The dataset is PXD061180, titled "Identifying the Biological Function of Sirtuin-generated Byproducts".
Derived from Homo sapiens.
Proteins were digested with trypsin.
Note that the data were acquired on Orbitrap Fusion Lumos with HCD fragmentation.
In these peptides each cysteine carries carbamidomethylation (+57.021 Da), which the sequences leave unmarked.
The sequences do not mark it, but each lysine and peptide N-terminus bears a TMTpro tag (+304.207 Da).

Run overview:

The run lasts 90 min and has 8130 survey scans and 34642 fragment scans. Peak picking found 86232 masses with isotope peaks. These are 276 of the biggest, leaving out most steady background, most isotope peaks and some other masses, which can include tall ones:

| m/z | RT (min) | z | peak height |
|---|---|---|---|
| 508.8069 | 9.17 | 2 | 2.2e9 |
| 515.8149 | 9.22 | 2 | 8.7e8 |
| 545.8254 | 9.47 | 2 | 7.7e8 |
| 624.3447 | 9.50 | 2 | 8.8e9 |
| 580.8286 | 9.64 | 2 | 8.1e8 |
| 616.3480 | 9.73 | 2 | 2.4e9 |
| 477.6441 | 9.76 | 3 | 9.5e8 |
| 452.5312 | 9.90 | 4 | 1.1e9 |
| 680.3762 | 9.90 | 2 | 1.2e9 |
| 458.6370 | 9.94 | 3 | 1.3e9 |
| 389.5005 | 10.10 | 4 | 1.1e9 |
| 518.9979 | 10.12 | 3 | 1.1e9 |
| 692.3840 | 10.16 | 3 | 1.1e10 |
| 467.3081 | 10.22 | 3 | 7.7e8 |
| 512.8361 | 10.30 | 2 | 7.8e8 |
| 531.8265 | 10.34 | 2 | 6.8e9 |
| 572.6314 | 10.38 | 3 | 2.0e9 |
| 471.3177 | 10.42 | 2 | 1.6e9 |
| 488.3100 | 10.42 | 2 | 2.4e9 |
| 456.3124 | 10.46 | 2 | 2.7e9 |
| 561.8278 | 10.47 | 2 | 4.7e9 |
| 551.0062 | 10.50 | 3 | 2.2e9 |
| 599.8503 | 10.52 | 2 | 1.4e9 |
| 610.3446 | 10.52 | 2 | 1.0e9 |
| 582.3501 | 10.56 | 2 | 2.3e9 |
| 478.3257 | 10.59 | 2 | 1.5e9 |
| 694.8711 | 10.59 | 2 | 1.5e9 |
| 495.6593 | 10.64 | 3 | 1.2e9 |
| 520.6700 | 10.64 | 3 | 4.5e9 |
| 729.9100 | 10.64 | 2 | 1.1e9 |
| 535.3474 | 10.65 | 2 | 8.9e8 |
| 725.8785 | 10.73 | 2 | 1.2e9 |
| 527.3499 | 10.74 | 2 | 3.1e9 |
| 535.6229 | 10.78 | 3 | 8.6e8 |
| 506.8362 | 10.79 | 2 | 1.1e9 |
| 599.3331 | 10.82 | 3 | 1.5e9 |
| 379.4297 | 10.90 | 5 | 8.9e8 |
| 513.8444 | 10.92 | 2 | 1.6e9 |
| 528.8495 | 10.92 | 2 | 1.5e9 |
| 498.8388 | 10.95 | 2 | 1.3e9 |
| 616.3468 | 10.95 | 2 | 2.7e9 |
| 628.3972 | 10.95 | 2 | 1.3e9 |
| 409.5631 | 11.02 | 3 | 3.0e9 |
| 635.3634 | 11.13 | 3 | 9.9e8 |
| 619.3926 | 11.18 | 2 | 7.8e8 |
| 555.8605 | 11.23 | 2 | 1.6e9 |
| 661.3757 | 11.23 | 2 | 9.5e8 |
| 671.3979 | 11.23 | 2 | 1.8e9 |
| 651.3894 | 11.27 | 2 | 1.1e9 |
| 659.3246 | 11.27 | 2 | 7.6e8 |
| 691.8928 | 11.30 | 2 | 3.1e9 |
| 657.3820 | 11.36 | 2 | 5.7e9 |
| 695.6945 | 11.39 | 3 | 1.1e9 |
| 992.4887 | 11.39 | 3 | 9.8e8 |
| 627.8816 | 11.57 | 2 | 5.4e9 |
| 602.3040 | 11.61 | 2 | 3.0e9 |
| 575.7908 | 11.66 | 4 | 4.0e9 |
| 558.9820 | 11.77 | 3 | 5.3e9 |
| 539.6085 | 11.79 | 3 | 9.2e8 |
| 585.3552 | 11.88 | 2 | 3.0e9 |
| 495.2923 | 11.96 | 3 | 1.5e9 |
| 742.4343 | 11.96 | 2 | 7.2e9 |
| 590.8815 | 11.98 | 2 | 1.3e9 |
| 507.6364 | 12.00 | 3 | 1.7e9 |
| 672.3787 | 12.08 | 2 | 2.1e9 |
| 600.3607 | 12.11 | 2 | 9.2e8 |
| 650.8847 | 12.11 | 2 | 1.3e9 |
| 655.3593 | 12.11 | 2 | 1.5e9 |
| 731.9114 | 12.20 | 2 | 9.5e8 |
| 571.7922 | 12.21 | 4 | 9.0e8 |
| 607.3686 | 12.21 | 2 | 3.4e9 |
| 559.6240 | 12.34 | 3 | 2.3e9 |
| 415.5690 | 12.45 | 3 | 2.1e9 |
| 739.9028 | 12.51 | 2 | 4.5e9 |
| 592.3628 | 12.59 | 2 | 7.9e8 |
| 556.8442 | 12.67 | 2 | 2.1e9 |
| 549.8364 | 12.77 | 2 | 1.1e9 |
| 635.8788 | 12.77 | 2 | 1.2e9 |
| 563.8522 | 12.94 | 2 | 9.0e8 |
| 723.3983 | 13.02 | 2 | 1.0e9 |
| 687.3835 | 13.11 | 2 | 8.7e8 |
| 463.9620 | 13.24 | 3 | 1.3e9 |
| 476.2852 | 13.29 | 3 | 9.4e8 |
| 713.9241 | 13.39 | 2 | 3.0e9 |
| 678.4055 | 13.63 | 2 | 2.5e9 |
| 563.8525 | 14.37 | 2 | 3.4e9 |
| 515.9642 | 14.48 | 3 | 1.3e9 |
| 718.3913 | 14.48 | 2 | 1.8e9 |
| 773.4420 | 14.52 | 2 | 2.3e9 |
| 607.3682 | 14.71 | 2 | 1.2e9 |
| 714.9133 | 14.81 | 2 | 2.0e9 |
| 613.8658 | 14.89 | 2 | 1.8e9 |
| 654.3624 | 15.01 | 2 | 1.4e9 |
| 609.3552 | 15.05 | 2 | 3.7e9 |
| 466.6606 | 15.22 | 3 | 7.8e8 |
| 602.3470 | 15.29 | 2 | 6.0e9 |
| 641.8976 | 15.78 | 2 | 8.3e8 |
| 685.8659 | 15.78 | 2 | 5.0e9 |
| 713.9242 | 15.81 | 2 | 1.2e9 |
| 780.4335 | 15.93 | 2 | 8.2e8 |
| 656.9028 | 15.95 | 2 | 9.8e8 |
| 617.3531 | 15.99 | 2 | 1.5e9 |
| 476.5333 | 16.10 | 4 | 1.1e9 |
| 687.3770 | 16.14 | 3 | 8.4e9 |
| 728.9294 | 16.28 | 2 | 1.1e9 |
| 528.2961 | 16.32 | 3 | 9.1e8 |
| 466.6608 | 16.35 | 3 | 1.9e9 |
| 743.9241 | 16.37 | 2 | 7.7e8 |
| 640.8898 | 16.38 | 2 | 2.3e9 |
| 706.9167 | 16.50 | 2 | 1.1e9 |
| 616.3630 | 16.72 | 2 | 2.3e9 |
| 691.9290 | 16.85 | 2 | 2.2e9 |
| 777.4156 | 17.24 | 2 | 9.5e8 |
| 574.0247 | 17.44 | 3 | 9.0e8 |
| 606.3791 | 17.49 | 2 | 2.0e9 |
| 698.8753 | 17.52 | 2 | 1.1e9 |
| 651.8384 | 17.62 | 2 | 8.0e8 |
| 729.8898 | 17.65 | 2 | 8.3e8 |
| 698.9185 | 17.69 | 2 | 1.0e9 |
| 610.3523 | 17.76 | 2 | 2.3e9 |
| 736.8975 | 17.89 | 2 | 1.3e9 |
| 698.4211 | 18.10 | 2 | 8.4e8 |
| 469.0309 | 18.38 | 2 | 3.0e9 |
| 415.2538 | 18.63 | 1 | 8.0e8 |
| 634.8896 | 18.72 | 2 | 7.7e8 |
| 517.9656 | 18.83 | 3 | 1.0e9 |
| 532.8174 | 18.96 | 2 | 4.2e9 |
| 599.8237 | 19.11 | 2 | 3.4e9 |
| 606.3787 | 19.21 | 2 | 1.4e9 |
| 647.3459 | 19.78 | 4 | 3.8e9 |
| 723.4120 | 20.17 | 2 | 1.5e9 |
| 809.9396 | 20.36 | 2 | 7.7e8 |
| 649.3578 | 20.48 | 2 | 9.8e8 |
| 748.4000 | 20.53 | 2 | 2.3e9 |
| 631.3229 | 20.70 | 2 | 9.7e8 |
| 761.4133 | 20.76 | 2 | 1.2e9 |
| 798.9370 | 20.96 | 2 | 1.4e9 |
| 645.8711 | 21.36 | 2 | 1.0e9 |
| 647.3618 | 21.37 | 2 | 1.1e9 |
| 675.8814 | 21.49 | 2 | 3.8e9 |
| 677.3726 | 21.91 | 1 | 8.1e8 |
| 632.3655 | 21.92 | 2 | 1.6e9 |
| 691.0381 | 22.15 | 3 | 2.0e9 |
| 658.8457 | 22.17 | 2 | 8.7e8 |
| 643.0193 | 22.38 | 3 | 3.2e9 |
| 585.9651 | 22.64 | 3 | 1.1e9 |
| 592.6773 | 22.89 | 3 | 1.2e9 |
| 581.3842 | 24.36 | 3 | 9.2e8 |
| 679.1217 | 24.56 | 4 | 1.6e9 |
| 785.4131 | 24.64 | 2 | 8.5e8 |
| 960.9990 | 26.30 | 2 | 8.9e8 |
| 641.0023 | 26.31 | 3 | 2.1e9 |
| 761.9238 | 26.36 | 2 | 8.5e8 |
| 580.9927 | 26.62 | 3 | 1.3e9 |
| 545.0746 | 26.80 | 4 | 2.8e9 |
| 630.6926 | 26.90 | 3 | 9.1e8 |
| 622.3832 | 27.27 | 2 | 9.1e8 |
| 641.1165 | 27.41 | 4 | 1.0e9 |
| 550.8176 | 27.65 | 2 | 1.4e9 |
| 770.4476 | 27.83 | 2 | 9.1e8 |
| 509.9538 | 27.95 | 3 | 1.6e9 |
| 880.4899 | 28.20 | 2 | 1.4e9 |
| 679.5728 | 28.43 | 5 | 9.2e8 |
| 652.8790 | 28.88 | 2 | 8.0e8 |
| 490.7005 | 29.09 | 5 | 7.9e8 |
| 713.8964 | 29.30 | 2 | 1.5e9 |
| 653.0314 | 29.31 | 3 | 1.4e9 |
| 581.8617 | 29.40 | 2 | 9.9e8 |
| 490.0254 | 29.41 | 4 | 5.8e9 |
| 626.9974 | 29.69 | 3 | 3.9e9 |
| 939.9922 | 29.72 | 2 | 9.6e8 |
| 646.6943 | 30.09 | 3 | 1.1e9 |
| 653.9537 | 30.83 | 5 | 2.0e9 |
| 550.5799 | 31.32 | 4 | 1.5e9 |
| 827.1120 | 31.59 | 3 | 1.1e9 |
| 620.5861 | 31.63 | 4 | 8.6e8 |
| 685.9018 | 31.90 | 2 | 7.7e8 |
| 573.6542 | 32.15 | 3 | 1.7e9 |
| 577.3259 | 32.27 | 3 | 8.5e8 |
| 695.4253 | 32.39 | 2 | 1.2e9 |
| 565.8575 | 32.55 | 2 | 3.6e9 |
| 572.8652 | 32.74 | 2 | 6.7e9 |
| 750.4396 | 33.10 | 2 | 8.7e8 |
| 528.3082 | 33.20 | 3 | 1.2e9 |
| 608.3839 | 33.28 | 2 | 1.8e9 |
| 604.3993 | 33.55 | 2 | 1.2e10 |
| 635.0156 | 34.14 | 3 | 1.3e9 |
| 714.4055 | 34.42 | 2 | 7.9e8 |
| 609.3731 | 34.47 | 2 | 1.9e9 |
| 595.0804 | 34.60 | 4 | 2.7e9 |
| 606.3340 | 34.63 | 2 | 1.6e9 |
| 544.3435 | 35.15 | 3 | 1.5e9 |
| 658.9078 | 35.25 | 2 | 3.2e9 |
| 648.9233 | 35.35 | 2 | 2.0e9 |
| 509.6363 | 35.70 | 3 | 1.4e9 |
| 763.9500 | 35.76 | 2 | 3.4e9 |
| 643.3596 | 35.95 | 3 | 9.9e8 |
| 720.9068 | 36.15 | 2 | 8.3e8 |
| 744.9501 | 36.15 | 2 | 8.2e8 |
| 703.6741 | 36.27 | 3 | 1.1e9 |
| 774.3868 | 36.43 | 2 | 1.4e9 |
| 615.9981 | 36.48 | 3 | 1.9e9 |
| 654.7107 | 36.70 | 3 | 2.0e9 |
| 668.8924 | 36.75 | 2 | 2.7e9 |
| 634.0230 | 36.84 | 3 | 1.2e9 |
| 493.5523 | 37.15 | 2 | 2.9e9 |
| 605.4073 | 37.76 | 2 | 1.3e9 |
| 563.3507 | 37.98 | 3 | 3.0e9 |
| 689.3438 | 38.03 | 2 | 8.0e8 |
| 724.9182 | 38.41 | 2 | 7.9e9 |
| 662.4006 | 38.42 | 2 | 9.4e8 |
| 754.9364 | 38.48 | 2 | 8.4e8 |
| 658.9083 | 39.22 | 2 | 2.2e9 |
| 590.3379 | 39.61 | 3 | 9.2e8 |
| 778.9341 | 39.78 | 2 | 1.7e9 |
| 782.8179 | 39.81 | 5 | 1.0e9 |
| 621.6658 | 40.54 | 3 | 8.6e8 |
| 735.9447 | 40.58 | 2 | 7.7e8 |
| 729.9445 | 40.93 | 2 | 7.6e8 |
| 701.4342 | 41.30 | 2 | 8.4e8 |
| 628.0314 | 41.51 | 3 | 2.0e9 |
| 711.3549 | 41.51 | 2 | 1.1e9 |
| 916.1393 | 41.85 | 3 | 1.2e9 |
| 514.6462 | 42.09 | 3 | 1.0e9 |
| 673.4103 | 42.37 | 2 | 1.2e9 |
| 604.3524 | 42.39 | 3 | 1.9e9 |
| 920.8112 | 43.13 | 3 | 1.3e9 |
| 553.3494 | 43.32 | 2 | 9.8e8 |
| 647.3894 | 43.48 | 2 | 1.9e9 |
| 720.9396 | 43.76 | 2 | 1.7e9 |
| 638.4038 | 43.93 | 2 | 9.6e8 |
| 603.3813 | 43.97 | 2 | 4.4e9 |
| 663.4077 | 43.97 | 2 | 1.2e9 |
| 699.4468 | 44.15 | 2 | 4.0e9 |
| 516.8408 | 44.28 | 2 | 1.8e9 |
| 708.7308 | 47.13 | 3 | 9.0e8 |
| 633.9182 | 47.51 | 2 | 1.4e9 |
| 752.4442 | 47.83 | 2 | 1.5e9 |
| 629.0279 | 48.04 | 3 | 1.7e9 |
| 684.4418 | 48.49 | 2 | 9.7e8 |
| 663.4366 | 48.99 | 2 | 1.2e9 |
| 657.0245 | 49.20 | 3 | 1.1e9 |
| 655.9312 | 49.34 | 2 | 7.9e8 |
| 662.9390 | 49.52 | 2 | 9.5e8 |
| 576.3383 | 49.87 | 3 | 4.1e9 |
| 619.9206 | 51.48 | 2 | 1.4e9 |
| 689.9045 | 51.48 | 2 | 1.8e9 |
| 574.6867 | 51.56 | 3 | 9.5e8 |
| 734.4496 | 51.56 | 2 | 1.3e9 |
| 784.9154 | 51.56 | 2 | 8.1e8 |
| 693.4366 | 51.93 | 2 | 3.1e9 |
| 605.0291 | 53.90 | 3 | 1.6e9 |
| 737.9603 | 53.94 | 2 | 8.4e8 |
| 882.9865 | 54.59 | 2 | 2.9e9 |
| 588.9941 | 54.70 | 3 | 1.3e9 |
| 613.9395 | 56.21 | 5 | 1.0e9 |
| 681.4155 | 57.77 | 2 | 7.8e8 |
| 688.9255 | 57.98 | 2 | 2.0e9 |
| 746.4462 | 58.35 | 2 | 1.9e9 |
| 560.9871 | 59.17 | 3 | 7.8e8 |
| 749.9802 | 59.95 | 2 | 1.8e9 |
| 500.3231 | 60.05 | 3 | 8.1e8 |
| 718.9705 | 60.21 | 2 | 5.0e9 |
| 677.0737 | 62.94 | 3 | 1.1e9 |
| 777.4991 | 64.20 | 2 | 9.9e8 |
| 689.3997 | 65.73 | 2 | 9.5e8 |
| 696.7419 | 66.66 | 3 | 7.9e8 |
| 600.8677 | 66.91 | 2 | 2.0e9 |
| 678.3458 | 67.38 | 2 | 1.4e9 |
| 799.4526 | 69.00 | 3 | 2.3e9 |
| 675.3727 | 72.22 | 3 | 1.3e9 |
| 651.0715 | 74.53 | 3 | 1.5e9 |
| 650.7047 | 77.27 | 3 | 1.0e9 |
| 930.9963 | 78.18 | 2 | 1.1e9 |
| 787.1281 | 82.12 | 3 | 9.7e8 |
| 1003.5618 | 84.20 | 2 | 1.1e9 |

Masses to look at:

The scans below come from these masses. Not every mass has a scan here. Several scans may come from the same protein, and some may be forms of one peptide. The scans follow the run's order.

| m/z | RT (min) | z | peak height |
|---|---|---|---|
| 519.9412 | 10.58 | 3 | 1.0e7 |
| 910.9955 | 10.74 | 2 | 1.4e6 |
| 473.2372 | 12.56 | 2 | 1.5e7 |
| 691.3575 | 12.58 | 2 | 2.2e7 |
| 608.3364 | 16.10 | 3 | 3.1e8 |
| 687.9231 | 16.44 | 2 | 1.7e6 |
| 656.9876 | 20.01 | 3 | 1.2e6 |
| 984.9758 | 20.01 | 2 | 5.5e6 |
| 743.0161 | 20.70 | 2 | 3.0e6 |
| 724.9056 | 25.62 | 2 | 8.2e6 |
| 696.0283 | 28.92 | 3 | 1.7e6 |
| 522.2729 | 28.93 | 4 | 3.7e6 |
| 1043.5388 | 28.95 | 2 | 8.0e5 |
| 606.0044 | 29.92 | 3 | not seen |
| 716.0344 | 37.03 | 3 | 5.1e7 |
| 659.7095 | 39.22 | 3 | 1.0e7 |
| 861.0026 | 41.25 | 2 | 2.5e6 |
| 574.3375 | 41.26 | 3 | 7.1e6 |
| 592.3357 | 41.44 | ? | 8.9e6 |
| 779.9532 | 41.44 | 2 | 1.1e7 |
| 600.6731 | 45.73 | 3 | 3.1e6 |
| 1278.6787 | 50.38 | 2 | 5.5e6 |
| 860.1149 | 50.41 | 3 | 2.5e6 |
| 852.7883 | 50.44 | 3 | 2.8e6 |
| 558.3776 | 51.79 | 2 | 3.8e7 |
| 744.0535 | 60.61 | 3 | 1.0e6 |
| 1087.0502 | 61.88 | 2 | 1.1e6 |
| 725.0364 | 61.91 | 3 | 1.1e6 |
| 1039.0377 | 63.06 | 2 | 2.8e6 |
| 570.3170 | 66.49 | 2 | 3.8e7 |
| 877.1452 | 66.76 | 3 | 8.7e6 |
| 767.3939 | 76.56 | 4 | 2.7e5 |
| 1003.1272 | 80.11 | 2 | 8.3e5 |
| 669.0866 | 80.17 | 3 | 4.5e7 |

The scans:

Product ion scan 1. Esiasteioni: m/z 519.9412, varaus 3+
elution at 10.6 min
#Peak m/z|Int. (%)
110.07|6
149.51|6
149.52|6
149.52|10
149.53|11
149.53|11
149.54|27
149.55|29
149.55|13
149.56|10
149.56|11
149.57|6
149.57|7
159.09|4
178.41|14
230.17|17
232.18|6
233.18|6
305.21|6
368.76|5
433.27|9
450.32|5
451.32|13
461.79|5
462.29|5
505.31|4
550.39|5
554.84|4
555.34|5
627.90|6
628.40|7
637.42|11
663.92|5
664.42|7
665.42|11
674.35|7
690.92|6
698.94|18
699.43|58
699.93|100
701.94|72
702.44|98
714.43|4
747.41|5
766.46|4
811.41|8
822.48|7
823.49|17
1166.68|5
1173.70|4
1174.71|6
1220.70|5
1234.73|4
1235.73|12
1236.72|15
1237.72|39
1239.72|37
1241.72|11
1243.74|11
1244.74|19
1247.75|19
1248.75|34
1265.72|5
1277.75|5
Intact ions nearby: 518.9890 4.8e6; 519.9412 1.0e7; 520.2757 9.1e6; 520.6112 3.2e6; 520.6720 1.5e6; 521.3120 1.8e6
Putative peptide: QWQHQELER
Certainty: high
From: Rho guanine nucleotide exchange factor 18 (ARHGEF18, Q6ZSZ5)
Peak annotations: 433.27 b1 | 811.41 y6 | 674.35 y5 | 305.21 tag ion | 110.07 immonium H | 747.41 b3 | 159.09 immonium W

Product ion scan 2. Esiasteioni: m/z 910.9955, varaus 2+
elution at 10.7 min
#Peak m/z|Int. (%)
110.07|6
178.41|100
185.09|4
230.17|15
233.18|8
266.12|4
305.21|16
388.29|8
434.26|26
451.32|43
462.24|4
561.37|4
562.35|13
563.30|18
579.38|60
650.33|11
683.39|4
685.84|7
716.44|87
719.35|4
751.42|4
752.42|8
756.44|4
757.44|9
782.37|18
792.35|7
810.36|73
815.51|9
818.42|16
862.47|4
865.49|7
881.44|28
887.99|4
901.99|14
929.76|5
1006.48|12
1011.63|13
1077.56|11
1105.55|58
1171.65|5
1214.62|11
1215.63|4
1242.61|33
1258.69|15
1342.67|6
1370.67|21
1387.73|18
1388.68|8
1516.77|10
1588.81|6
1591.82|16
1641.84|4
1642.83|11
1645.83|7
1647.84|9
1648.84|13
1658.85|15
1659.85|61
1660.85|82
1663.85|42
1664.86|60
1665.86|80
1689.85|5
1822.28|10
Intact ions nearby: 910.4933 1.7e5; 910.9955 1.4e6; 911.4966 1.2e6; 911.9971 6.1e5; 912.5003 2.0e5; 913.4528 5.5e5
Putative peptide: EESCVPVHQK
Certainty: very high
From: A-kinase anchor protein 1, mitochondrial (AKAP1, Q92667)
Peak annotations: 716.44 y3 | 810.36 b4 | 579.38 y2 | 1105.55 b7 | 451.32 y1 | 1242.61 b8 | 434.26 b1 | 1370.67 b9 | 563.30 b2 | 782.37 a4 | 1387.73 y9 | 305.21 tag ion | 1258.69 y8 | 901.99 precursor-H2O^2+ | 1011.63 y6 | 562.35 y2-NH3 | 1006.48 b6 | 650.33 b3 | 1077.56 a7 | 1214.62 a8 | 815.51 y4 | 685.84 b9^2+ | 792.35 b4-H2O | 1342.67 a9 | 110.07 immonium H | 1171.65 y7 | 561.37 y2-H2O | 266.12 HQ internal | 462.24 PVHQ internal

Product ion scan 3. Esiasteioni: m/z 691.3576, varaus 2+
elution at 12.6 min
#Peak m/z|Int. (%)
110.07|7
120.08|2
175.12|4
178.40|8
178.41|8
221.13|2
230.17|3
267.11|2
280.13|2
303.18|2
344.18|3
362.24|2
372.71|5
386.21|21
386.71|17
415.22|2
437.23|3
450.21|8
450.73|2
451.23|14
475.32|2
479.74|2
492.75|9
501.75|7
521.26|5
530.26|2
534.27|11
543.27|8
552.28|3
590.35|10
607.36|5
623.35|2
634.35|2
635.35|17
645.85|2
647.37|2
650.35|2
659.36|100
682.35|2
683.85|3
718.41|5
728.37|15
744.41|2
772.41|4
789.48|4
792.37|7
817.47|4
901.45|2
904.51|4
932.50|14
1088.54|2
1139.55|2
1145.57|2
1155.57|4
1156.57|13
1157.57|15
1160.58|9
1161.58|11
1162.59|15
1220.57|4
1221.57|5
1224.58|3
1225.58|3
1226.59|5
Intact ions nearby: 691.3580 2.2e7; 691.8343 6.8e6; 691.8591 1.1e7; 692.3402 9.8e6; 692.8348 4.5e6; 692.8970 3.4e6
Putative peptide: GLDGAVDM(ox)GAR
Certainty: high
From: Aldehyde dehydrogenase family 16 member A1 (ALDH16A1, Q8IZ83)
Peak annotations: 659.36 precursor-CH4SO^2+ | 386.21 y4-CH4SO | 728.37 y8-CH4SO | 932.50 b7 | 590.35 b3 | 450.21 y4 | 792.37 y8 | 718.41 b5 | 817.47 b6 | 175.12 y1 | 904.51 a7 | 789.48 a6 | 362.24 b1 | 303.18 y3 | 475.32 b2 | 682.35 precursor-H2O^2+ | 647.37 b4

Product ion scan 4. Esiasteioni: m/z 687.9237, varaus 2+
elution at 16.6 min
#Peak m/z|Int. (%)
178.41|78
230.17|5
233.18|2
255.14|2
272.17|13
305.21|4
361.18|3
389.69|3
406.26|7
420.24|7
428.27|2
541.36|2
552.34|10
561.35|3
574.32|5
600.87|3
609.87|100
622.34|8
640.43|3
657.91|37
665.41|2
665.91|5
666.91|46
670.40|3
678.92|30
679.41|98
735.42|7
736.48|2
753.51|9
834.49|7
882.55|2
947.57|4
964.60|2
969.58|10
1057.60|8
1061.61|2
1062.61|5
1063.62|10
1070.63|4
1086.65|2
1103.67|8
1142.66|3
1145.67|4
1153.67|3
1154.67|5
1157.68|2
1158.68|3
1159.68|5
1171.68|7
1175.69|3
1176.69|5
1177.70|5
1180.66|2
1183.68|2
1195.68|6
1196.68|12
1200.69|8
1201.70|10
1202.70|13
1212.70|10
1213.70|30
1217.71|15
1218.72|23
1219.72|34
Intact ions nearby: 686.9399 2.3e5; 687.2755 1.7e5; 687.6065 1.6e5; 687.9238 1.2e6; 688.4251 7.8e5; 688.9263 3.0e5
Putative peptide: TSEIVLRPR
Certainty: very high
From: DNA damage-binding protein 2 (DDB2, Q92466)
Peak annotations: 679.41 precursor-NH3^2+ | 678.92 precursor-H2O^2+ | 272.17 y2 | 552.34 b7^2+ | 969.58 y8 | 753.51 y6 | 622.34 b3 | 1103.67 b7 | 406.26 b1 | 735.42 b4 | 834.49 b5 | 947.57 b6 | 305.21 tag ion | 600.87 b8^2+ | 640.43 y5 | 1086.65 b7-NH3 | 541.36 y4 | 255.14 y2-NH3 | 428.27 y3 | 736.48 y6-NH3 | 882.55 y7

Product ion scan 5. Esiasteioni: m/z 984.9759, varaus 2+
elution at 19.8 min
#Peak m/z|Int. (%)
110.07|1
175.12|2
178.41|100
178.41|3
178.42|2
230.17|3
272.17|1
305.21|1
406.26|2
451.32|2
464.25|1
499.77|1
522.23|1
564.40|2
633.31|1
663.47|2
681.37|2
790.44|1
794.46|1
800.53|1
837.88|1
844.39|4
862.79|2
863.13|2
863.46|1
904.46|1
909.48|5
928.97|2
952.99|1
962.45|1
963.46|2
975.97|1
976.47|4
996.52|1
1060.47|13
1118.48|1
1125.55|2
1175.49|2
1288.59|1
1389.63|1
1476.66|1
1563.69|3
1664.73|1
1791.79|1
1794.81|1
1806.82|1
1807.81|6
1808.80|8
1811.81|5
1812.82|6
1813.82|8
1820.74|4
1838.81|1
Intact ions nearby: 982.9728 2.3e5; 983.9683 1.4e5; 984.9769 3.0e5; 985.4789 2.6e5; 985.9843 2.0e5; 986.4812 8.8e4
Putative peptide: TSSTLDSEGTFNSYR
Certainty: very high
From: TBC1 domain family member 5 (TBC1D5, Q92609)
Peak annotations: 1060.47 y9 | 909.48 b6 | 844.39 y7 | 976.47 precursor-NH3^2+ | 1563.69 y14 | 406.26 b1 | 175.12 y1 | 1125.55 b8 | 1175.49 y10 | 681.37 b4 | 975.97 precursor-H2O^2+ | 522.23 y4-NH3 | 1389.63 y12 | 1288.59 y11 | 305.21 tag ion | 996.52 b7 | 794.46 b5 | 1476.66 y13

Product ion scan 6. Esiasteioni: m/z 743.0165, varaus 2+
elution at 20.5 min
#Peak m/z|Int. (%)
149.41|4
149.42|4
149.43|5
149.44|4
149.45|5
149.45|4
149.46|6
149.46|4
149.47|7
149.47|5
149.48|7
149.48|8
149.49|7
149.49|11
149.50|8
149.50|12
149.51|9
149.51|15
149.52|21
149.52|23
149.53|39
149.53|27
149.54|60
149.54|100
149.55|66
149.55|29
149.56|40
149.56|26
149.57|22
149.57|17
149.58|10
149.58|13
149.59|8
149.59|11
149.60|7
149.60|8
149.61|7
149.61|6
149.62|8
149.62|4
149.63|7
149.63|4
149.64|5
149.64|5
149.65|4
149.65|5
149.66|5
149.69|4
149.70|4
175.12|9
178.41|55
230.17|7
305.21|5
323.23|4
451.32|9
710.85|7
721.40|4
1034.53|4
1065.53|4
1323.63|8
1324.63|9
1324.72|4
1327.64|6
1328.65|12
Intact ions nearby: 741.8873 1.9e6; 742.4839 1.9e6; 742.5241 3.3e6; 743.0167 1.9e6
Putative peptide: no confident match

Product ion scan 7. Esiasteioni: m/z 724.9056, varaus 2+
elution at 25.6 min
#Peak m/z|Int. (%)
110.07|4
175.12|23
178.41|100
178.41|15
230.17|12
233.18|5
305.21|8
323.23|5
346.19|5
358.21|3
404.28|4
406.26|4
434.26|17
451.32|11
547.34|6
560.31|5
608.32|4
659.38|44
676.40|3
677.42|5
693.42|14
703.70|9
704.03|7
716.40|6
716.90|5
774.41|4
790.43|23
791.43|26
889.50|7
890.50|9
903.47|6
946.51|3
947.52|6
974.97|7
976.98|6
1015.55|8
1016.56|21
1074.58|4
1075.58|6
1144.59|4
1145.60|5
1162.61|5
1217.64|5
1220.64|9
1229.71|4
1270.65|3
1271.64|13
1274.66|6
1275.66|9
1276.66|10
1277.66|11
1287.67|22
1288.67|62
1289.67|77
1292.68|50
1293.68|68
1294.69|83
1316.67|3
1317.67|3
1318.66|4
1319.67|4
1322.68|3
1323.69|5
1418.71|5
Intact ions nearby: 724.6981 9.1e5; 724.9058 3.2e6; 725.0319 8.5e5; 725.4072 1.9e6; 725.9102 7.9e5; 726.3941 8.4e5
Putative peptide: ELQDVGQSLR
Certainty: very high
From: Spindle assembly abnormal protein 6 homolog (SASS6, Q6UVJ0)
Peak annotations: 659.38 y6 | 175.12 y1 | 790.43 b4 | 434.26 b1 | 305.21 tag ion | 1015.55 y9 | 889.50 b5 | 547.34 b2 | 560.31 y5 | 774.41 y7 | 406.26 a1 | 1074.58 b7 | 946.51 b6 | 358.21 y3-NH3

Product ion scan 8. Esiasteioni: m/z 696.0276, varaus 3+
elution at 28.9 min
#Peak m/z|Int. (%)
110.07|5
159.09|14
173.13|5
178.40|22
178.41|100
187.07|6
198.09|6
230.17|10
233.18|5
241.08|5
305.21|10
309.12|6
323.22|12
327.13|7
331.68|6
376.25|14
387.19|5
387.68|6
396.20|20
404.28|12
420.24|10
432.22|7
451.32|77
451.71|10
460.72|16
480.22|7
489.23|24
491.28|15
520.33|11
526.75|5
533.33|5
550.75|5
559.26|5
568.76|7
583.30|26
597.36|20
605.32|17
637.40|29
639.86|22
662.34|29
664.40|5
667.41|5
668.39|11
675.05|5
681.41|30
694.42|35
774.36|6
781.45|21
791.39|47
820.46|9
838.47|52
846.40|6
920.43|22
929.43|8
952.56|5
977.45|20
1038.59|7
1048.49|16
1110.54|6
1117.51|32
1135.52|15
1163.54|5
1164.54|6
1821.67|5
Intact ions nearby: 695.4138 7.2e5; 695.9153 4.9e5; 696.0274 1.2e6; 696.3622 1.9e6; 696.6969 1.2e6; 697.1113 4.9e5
Putative peptide: ADNGEEGASLGSGWK
Certainty: very high
From: F-box/LRR-repeat protein 19 (FBXL19, Q6PCT2)
Peak annotations: 451.32 y1 | 838.47 y5 | 791.39 b5 | 694.42 y3 | 1117.51 b9-H2O | 637.40 y2 | 662.34 b4 | 920.43 b6 | 781.45 y4 | 977.45 b7 | 605.32 b3 | 1048.49 b8 | 1135.52 b9 | 491.28 b2 | 159.09 immonium W | 376.25 b1 | 305.21 tag ion | 820.46 y5-H2O | 1038.59 y7 | 187.07 GE internal | 774.36 b5-NH3

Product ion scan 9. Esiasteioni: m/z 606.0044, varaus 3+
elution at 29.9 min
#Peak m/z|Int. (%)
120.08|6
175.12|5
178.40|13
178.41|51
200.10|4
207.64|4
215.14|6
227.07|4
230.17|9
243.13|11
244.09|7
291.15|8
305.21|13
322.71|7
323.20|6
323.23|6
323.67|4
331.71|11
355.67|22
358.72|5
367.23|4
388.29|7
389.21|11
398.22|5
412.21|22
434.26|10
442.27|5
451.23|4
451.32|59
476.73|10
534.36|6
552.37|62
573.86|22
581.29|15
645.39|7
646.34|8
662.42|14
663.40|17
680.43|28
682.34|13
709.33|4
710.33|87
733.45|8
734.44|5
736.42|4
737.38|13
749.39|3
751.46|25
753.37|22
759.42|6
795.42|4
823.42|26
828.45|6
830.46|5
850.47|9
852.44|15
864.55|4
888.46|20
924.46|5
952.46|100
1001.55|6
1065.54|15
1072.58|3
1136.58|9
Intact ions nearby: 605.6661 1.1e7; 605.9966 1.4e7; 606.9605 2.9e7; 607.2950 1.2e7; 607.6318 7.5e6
Putative peptide: EM(ox)ELELAQTK
Certainty: very high
From: Rab GTPase-activating protein 1 (RABGAP1, Q9Y3P9) (or a close relative)
Peak annotations: 952.46 b5 | 710.33 b3 | 552.37 y2 | 451.32 y1 | 680.43 y3 | 823.42 b4 | 751.46 y4 | 888.46 b5-CH4SO | 663.40 y3-NH3 | 581.29 b2 | 1065.54 b6 | 662.42 y3-H2O | 305.21 tag ion | 682.34 a3 | 243.13 EL internal | 331.71 y3-H2O^2+ | 434.26 b1 | 1136.58 b7 | 733.45 y4-H2O | 646.34 b3-CH4SO | 534.36 y2-H2O | 759.42 b4-CH4SO | 1001.55 b6-CH4SO | 215.14 EL-CO internal | 734.44 y4-NH3 | 924.46 a5 | 864.55 y5 | 367.23 y4-H2O^2+ | 200.10 AQ internal | 795.42 a4 | 1072.58 b7-CH4SO

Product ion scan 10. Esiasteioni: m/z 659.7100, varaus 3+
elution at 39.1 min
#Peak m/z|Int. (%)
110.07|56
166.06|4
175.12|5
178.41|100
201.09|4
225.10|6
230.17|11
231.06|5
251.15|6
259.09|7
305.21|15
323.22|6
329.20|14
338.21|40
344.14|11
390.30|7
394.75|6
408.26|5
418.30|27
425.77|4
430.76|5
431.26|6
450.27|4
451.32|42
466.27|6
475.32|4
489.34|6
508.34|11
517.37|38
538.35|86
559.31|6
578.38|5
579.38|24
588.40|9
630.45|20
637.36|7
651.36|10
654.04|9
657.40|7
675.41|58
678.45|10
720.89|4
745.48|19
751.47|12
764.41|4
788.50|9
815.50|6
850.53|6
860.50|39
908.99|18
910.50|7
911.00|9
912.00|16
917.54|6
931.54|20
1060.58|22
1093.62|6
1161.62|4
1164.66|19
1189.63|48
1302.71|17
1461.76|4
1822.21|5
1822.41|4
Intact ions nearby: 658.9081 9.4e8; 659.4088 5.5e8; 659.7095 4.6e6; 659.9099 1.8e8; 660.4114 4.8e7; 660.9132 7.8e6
Putative peptide: LVLDDAEEIHSK
Certainty: very high
From: Small nuclear ribonucleoprotein E (SNRPE, P62304)
Peak annotations: 538.35 y2 | 675.41 y3 | 110.07 immonium H | 1189.63 b8 | 451.32 y1 | 338.21 y3^2+ | 860.50 b5 | 517.37 b2 | 418.30 b1 | 1060.58 b7 | 630.45 b3 | 931.54 b6 | 745.48 b4 | 1302.71 b9 | 305.21 tag ion | 329.20 y3-H2O^2+ | 344.14 LDD internal | 788.50 y4 | 390.30 a1 | 657.40 y3-H2O | 259.09 EE internal | 917.54 y5 | 251.15 IH internal | 394.75 y4^2+ | 225.10 HS internal | 559.31 y7^2+ | 231.06 DD internal | 201.09 AE internal | 450.27 y5-H2O^2+

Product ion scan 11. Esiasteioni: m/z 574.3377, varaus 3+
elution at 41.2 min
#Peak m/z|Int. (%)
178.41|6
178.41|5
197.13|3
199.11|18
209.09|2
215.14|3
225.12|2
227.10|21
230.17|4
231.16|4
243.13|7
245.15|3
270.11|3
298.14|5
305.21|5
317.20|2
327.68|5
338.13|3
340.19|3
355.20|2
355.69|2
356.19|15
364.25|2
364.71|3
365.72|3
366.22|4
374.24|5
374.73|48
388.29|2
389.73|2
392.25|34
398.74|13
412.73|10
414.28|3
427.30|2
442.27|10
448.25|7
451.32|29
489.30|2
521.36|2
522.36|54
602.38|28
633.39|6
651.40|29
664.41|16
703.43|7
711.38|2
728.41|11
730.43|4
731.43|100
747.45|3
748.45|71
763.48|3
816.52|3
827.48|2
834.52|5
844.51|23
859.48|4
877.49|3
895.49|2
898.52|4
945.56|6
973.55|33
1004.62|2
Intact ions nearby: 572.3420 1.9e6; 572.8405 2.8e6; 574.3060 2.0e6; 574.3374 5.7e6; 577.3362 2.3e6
Putative peptide: SPLELEPEAK
Certainty: very high
From: DNA damage-binding protein 2 (DDB2, Q92466)
Peak annotations: 731.43 b4 | 748.45 y4 | 522.36 y2 | 374.73 y4^2+ | 392.25 b1 | 973.55 b6 | 451.32 y1 | 651.40 y3 | 602.38 b3 | 844.51 b5 | 227.10 EP internal | 199.11 EP-CO internal | 243.13 LE internal | 703.43 a4 | 945.56 a6 | 633.39 y3-H2O | 305.21 tag ion | 298.14 PEA internal | 366.22 y4-NH3^2+ | 859.48 y5-H2O | 215.14 LE-CO internal | 365.72 y4-H2O^2+ | 816.52 a5 | 340.19 PLE internal | 877.49 y5 | 209.09 EP-H2O internal | 364.25 a1 | 317.20 y3-H2O^2+ | 225.12 LE-H2O internal | 489.30 b2

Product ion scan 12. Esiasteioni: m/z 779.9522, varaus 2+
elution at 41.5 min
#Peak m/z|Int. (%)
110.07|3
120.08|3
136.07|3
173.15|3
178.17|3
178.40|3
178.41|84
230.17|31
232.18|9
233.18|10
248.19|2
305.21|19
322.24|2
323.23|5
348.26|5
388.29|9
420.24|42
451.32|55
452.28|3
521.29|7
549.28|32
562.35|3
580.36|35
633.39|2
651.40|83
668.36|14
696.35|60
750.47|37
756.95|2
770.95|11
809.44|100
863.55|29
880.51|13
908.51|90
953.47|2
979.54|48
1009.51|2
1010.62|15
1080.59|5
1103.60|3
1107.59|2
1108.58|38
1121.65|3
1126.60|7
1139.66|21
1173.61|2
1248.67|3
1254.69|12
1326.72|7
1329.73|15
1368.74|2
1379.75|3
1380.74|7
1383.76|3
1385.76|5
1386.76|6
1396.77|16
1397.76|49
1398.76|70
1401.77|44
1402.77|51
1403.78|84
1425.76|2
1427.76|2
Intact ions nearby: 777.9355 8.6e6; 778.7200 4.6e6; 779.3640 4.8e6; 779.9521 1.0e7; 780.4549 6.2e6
Putative peptide: DEFLVAEK
Certainty: very high
From: Gamma-tubulin complex component 3 (TUBGCP3, Q96CW5)
Peak annotations: 809.44 b4 | 908.51 b5 | 651.40 y3 | 696.35 b3 | 451.32 y1 | 979.54 b6 | 420.24 b1 | 1108.58 b7 | 750.47 y4 | 580.36 y2 | 549.28 b2 | 863.55 y5 | 1139.66 y7 | 305.21 tag ion | 1010.62 y6 | 668.36 a3 | 880.51 a5 | 770.95 precursor-H2O^2+ | 521.29 a2 | 1080.59 a7 | 562.35 y2-H2O | 1121.65 y7-H2O | 120.08 immonium F | 633.39 y3-H2O

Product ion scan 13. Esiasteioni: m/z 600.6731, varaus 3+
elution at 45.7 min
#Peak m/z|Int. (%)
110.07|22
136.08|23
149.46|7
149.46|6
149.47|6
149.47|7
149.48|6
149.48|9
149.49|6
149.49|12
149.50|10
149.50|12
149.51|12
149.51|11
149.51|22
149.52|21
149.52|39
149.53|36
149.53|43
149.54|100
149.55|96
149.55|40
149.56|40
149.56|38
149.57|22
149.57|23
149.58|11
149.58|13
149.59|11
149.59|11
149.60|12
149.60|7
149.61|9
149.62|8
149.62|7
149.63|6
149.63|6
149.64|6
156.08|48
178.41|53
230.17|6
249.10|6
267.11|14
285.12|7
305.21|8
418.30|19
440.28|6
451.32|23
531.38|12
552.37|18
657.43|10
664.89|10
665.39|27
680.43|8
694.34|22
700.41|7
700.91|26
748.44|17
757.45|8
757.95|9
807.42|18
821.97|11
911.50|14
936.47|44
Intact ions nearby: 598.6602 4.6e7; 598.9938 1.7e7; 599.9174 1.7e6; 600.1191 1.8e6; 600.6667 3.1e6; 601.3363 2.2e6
Relative to scan 9, this peptide measures about 15.99 Da lighter. Recurring here: scan 9's y1, y2 and y3. Shifted by that mass: that scan's b3 to 694.34, b4 to 807.42, b5 to 936.47.
Putative peptide: EMELELAQTK
Certainty: high
From: Rab GTPase-activating protein 1 (RABGAP1, Q9Y3P9) (or a close relative)
Peak annotations: 936.47 b5 | 451.32 y1 | 694.34 b3 | 807.42 b4 | 552.37 y2 | 680.43 y3 | 305.21 tag ion

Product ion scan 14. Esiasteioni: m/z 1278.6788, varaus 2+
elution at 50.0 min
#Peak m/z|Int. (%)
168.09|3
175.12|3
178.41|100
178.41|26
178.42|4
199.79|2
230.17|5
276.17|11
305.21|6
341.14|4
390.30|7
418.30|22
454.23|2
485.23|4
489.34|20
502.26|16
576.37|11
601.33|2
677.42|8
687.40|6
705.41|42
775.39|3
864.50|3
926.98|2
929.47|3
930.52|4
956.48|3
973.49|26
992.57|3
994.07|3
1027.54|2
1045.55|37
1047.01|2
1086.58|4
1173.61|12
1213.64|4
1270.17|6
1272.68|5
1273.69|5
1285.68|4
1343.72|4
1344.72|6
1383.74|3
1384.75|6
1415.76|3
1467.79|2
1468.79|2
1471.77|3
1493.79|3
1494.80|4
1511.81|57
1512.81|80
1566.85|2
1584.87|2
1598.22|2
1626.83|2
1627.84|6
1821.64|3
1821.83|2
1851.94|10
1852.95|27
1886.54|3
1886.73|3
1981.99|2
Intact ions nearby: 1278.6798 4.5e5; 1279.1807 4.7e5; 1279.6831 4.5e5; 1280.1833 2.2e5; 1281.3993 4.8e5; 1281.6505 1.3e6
Putative peptide: LASEPQDPAAVSLPTSSVPETR
Certainty: very high
From: Mitotic-spindle organizing protein 2A (MZT2A, Q6P582) (or a close relative)
Peak annotations: 1512.81 y15 M+1 | 1511.81 y15 | 705.41 b4 | 1045.55 b7 | 973.49 y9 | 418.30 b1 | 489.34 b2 | 502.26 y4 | 1173.61 y11 | 576.37 b3 | 276.17 y2 | 1851.94 y18 | 677.42 a4 | 390.30 a1 | 1344.72 y13 M+1 | 1270.17 precursor-NH3^2+ | 305.21 tag ion | 687.40 b4-H2O | 1273.69 y12 M+1 | 1272.68 y12 | 1086.58 y10 | 1343.72 y13 | 1213.64 b9 | 485.23 y4-NH3 | 341.14 PQD internal | 930.52 b6 | 1494.80 y15-H2O M+1 | 175.12 y1 | 1383.74 b11 | 1493.79 y15-H2O | 775.39 y7 | 601.33 y5 | 1626.83 y16 | 1027.54 b7-H2O

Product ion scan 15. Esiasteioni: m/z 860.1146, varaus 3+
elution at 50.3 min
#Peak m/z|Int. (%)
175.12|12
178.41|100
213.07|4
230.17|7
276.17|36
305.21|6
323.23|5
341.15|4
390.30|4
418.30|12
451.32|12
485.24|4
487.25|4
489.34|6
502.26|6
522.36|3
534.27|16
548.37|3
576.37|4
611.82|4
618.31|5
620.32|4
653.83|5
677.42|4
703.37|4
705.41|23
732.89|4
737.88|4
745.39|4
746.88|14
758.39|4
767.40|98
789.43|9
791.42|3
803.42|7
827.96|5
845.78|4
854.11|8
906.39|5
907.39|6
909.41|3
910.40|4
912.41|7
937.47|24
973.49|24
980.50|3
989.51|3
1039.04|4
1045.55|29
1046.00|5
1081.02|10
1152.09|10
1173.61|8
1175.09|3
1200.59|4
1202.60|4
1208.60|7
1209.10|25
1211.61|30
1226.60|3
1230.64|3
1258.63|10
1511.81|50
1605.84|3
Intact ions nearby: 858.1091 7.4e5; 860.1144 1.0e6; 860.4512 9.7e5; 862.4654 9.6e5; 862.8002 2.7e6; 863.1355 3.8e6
Putative peptide: LASEPQDPAAVSLPTSSVPETR and a sodium ion in place of a proton (+21.982 Da), position not fixed by the fragments
Certainty: low
From: Mitotic-spindle organizing protein 2A (MZT2A, Q6P582) (or a close relative), if the peptide is right
Peak annotations: 1511.81 y15 | 276.17 y2 | 973.49 y9 | 937.47 y18^2+ | 705.41 b4 | 418.30 b1 | 175.12 y1 | 1081.02 y21^2+ | 854.11 precursor-H2O^3+ | 1173.61 y11 | 502.26 y4 | 305.21 tag ion | 489.34 b2 | 485.24 y4-NH3 | 390.30 a1 | 677.42 a4 | 487.25 y9^2+ | 576.37 b3 | 548.37 a3 | 1605.84 b13

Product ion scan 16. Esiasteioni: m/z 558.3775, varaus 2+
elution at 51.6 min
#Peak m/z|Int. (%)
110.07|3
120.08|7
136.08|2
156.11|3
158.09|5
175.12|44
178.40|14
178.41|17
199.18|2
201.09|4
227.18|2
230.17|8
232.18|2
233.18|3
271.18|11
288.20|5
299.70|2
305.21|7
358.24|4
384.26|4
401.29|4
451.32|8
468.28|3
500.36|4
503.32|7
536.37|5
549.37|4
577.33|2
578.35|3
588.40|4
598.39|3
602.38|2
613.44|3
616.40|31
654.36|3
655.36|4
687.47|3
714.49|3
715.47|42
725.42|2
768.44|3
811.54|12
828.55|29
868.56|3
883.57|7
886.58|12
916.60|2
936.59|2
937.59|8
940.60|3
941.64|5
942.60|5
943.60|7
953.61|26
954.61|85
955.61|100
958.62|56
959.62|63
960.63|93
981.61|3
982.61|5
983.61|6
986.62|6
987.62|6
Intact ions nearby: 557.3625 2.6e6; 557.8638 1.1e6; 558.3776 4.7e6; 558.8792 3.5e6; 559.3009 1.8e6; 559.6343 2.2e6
Putative peptide: PTLVILR
Certainty: very high
From: Actin-related protein 2/3 complex subunit 1A (ARPC1A, Q92747) (or a close relative)
Peak annotations: 175.12 y1 | 715.47 b4 | 616.40 b3 | 828.55 b5 | 271.18 y2-NH3 | 503.32 b2 | 305.21 tag ion | 941.64 b6 | 158.09 y1-NH3 | 288.20 y2 | 549.37 precursor-H2O^2+ | 401.29 y3 | 384.26 y3-NH3 | 500.36 y4 | 588.40 a3 | 687.47 a4 | 613.44 y5 | 714.49 y6 | 598.39 b3-H2O

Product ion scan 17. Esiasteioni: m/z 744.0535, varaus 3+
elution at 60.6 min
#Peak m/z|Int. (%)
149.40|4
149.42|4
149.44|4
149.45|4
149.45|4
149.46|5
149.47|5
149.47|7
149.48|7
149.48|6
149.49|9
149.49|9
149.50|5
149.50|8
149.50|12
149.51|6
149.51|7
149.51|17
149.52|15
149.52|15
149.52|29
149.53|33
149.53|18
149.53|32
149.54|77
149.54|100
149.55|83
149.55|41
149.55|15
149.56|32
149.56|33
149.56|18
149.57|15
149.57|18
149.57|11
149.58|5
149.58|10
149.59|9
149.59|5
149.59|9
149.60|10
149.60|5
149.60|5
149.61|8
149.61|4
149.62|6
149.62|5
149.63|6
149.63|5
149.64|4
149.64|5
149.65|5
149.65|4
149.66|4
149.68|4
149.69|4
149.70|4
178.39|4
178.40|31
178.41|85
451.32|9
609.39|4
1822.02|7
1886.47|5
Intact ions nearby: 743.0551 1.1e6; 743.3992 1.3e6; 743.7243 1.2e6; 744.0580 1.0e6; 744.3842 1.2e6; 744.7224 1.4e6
Putative peptide: not identified

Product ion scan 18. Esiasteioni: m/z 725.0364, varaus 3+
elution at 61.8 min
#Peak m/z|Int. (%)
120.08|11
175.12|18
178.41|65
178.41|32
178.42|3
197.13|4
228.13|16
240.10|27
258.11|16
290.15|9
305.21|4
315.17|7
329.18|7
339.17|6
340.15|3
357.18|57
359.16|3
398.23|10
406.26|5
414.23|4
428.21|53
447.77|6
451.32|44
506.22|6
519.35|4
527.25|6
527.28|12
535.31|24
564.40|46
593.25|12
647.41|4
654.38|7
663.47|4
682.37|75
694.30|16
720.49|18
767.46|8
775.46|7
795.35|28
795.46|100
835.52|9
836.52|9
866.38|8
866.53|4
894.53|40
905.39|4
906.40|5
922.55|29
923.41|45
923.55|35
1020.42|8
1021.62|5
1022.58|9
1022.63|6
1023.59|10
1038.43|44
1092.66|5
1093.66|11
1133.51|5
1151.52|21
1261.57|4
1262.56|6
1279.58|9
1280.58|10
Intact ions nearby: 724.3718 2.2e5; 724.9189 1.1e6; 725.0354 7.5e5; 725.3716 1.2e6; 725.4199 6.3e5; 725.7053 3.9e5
Putative peptide: TEFLVQLDGATTSSEDR
Certainty: very high
From: Fidgetin-like protein 1 (FIGNL1, Q6PIW4)
Peak annotations: 795.46 b4 | 682.37 b3 | 357.18 QLD internal | 923.41 y9 | 1038.43 y10 | 894.53 b5 | 795.35 y7 | 535.31 b2 | 1151.52 y11 | 175.12 y1 | 694.30 y6 | 228.13 VQ internal | 593.25 y5 | 120.08 immonium F | 1023.59 b6 M+1 | 1280.58 y12 M+1 | 1022.58 b6 | 290.15 y2 | 1279.58 y12 | 767.46 a4 | 866.38 y8 | 1020.42 y10-H2O | 654.38 a3 | 1262.56 y12-NH3 | 506.22 y4 | 406.26 b1 | 1133.51 y11-H2O | 906.40 y9-H2O M+1 | 905.39 y9-H2O | 305.21 tag ion | 1261.57 y12-H2O | 866.53 a5

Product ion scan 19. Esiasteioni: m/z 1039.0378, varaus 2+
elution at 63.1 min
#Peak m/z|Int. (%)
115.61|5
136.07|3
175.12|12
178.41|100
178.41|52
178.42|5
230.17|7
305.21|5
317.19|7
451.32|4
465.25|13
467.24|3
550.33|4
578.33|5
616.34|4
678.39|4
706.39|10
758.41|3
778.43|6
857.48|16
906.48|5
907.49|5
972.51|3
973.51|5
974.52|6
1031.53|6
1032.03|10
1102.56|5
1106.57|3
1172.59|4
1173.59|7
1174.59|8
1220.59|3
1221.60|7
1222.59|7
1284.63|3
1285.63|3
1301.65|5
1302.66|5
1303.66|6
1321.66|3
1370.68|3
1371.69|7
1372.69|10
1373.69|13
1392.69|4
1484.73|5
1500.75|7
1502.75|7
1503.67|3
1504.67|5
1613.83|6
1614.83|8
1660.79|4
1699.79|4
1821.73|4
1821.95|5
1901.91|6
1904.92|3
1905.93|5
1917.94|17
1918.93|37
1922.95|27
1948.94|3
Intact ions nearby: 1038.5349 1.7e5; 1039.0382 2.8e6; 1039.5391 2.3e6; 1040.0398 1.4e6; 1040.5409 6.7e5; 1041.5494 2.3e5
Putative peptide: CLQAQAEDVAAAVEAAR
Certainty: very high
From: Aldehyde dehydrogenase family 16 member A1 (ALDH16A1, Q8IZ83)
Peak annotations: 857.48 y9 | 1373.69 b10-H2O M+1 | 465.25 b1 | 175.12 y1 | 1372.69 b10-H2O | 706.39 b3 | 1614.83 b13-H2O M+1 | 317.19 y3 | 1371.69 y14 | 1303.66 b9-H2O M+2 | 1613.83 b13-H2O | 1302.66 b9-H2O M+1 | 578.33 b2 | 1301.65 b9-H2O | 305.21 tag ion | 1172.59 y12 | 550.33 a2 | 616.34 y6 | 678.39 a3 | 972.51 y10 | 758.41 y8 | 1220.59 b8

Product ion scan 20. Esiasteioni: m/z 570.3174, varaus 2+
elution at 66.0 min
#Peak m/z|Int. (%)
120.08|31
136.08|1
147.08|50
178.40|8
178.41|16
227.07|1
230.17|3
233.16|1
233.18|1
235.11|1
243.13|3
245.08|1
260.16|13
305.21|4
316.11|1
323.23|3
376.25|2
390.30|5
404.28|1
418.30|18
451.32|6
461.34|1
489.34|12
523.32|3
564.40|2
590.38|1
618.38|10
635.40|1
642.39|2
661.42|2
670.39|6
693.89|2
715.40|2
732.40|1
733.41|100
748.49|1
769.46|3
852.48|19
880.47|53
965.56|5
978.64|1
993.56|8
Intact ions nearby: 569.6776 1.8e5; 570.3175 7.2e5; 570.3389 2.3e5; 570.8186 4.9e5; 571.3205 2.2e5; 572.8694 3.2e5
Putative peptide: LAEDFLQ
Certainty: high
From: Serine hydrolase BPHL (BPHL, Q86WA6)
Peak annotations: 733.41 b4 | 880.47 b5 | 147.08 y1 | 120.08 immonium F | 852.48 a5 | 418.30 b1 | 260.16 y2 | 489.34 b2 | 618.38 b3 | 993.56 b6 | 390.30 a1 | 965.56 a6 | 305.21 tag ion | 243.13 y2-NH3 | 715.40 b4-H2O | 227.07 ED-H2O internal | 590.38 a3 | 316.11 AED internal | 461.34 a2 | 245.08 ED internal

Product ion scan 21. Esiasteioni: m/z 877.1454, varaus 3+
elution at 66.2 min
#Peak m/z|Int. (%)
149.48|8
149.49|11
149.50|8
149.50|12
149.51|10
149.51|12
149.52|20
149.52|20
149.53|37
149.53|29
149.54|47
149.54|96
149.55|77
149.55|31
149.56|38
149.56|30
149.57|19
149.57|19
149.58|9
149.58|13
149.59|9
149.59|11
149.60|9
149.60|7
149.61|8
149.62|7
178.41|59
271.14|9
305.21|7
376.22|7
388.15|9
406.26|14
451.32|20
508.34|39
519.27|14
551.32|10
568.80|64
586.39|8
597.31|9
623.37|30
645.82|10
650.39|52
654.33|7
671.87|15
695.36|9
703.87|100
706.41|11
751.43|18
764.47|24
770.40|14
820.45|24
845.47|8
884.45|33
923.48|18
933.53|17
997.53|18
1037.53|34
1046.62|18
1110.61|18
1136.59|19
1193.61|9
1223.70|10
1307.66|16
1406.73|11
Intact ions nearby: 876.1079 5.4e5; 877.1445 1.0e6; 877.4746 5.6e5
Putative peptide: M(ox)VVTGDNVGNVILLNM(ox)DGK
Certainty: very high
From: DNA damage-binding protein 2 (DDB2, Q92466)
Peak annotations: 650.39 b3 | 508.34 y2 | 1037.53 b7 | 884.45 y5 | 623.37 y3 | 820.45 y5-CH4SO | 451.32 y1 | 1136.59 b8 | 751.43 b4 | 997.53 y6 | 923.48 b6 | 1110.61 y7 | 1046.62 y7-CH4SO | 933.53 y6-CH4SO | 1307.66 b10 | 770.40 y4 | 1406.73 b11 | 706.41 y4-CH4SO | 551.32 b2 | 1223.70 y8 | 1193.61 b9 | 271.14 NVG internal | 388.15 TGDN internal | 586.39 b3-CH4SO | 845.47 y13-NH3^2+ | 305.21 tag ion

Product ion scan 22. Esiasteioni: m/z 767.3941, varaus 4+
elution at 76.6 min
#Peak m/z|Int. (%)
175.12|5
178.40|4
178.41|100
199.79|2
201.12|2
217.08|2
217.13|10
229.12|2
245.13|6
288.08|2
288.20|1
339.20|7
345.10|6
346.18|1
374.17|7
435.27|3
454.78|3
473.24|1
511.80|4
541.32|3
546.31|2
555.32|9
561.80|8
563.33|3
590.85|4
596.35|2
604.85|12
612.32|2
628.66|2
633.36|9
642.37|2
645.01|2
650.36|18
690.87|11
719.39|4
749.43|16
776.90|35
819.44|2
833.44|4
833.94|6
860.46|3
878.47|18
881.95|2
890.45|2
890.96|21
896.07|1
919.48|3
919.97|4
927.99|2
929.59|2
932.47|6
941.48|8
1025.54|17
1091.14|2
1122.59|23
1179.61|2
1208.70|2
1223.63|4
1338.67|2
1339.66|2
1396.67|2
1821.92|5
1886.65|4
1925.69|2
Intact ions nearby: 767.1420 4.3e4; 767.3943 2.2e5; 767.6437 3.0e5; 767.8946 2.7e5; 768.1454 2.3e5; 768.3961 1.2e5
Putative peptide: none found

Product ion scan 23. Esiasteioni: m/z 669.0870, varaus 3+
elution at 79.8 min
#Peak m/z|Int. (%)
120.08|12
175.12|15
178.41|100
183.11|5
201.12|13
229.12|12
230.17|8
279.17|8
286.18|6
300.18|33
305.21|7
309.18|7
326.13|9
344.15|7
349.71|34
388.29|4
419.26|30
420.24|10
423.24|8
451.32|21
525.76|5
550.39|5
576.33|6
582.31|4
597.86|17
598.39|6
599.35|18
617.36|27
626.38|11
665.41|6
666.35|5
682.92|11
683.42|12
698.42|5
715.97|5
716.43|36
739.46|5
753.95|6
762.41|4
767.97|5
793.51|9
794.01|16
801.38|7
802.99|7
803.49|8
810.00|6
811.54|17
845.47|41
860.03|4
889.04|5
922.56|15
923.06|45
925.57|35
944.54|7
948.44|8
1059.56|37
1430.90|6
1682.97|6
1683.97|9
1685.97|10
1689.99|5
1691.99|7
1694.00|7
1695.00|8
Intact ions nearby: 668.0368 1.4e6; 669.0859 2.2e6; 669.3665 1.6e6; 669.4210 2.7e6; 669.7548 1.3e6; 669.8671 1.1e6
Putative peptide: DGVWKPTLVILR
Certainty: high
From: Actin-related protein 2/3 complex subunit 1A (ARPC1A, Q92747)
Peak annotations: 811.54 y7 | 597.86 b5^2+ | 794.01 y11^2+ M+1 | 175.12 y1 | 420.24 b1 | 793.51 y11^2+ | 803.49 b9^2+ M+1 | 305.21 tag ion | 802.99 b9^2+ | 576.33 b3 | 762.41 b4

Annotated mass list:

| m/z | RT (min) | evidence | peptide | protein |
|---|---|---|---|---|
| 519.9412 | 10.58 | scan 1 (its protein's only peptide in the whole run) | QWQHQELER | ARHGEF18 (rests on one peptide) |
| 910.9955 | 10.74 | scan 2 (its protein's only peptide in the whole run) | EESCVPVHQK | AKAP1 (rests on one peptide) |
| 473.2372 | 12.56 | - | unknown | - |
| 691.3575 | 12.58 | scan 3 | GLDGAVDM(ox)GAR | ALDH16A1 |
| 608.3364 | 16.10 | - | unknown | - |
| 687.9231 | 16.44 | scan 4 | TSEIVLRPR | DDB2 |
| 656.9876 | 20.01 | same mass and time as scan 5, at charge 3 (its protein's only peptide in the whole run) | TSSTLDSEGTFNSYR | TBC1D5 (rests on one peptide) |
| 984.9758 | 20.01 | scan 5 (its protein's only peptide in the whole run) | TSSTLDSEGTFNSYR | TBC1D5 (rests on one peptide) |
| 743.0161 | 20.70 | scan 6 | unknown | - |
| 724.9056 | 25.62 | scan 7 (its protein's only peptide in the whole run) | ELQDVGQSLR | SASS6 (rests on one peptide) |
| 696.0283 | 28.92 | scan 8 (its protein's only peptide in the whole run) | ADNGEEGASLGSGWK | FBXL19 (rests on one peptide) |
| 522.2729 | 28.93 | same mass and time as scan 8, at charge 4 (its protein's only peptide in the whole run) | ADNGEEGASLGSGWK | FBXL19 (rests on one peptide) |
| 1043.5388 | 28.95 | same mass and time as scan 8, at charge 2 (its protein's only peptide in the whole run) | ADNGEEGASLGSGWK | FBXL19 (rests on one peptide) |
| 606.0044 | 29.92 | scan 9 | EM(ox)ELELAQTK | RABGAP1 (or a close relative) |
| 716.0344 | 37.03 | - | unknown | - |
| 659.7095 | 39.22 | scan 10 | LVLDDAEEIHSK | SNRPE |
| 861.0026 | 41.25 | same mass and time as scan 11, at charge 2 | SPLELEPEAK | DDB2 |
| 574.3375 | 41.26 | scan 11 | SPLELEPEAK | DDB2 |
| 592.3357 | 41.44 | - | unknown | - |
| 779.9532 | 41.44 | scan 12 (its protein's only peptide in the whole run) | DEFLVAEK | TUBGCP3 (rests on one peptide) |
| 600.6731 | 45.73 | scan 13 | EMELELAQTK | RABGAP1 (or a close relative) |
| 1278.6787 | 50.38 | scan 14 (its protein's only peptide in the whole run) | LASEPQDPAAVSLPTSSVPETR | MZT2A (or a close relative) (rests on one peptide) |
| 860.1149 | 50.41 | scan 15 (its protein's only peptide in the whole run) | LASEPQDPAAVSLPTSSVPETR and a sodium ion in place of a proton (+21.982 Da), position not fixed by the fragments (only a guess) | MZT2A (or a close relative), if the peptide is right (rests on one peptide) |
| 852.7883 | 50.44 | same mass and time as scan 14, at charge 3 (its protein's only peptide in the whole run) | LASEPQDPAAVSLPTSSVPETR | MZT2A (or a close relative) (rests on one peptide) |
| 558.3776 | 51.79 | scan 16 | PTLVILR | ARPC1A (or a close relative) |
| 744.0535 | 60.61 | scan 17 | unknown | - |
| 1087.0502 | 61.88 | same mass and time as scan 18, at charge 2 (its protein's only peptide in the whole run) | TEFLVQLDGATTSSEDR | FIGNL1 (rests on one peptide) |
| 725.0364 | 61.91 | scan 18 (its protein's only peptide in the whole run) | TEFLVQLDGATTSSEDR | FIGNL1 (rests on one peptide) |
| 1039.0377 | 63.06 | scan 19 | CLQAQAEDVAAAVEAAR | ALDH16A1 |
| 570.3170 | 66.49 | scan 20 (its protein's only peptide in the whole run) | LAEDFLQ | BPHL (rests on one peptide) |
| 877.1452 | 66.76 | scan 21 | M(ox)VVTGDNVGNVILLNM(ox)DGK | DDB2 |
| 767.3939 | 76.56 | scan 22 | unknown | - |
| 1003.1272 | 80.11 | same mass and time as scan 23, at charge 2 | DGVWKPTLVILR | ARPC1A |
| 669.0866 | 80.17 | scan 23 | DGVWKPTLVILR | ARPC1A |

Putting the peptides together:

- Scans 3 and 19: 2 peptides of Aldehyde dehydrogenase family 16 member A1 (ALDH16A1, Q8IZ83). These scans cover residues 71-87 and 335-345 of its 802 residues.
- Scans 4, 11 and 21: 3 peptides of DNA damage-binding protein 2 (DDB2, Q92466). These scans cover residues 12-20, 26-35 and 215-233 of its 427 residues.
- Scans 16 and 23: 2 peptides of Actin-related protein 2/3 complex subunit 1A (ARPC1A, Q92747). These scans cover residues 83-94 of its 370 residues. 1 of the peptides could also come from a close relative.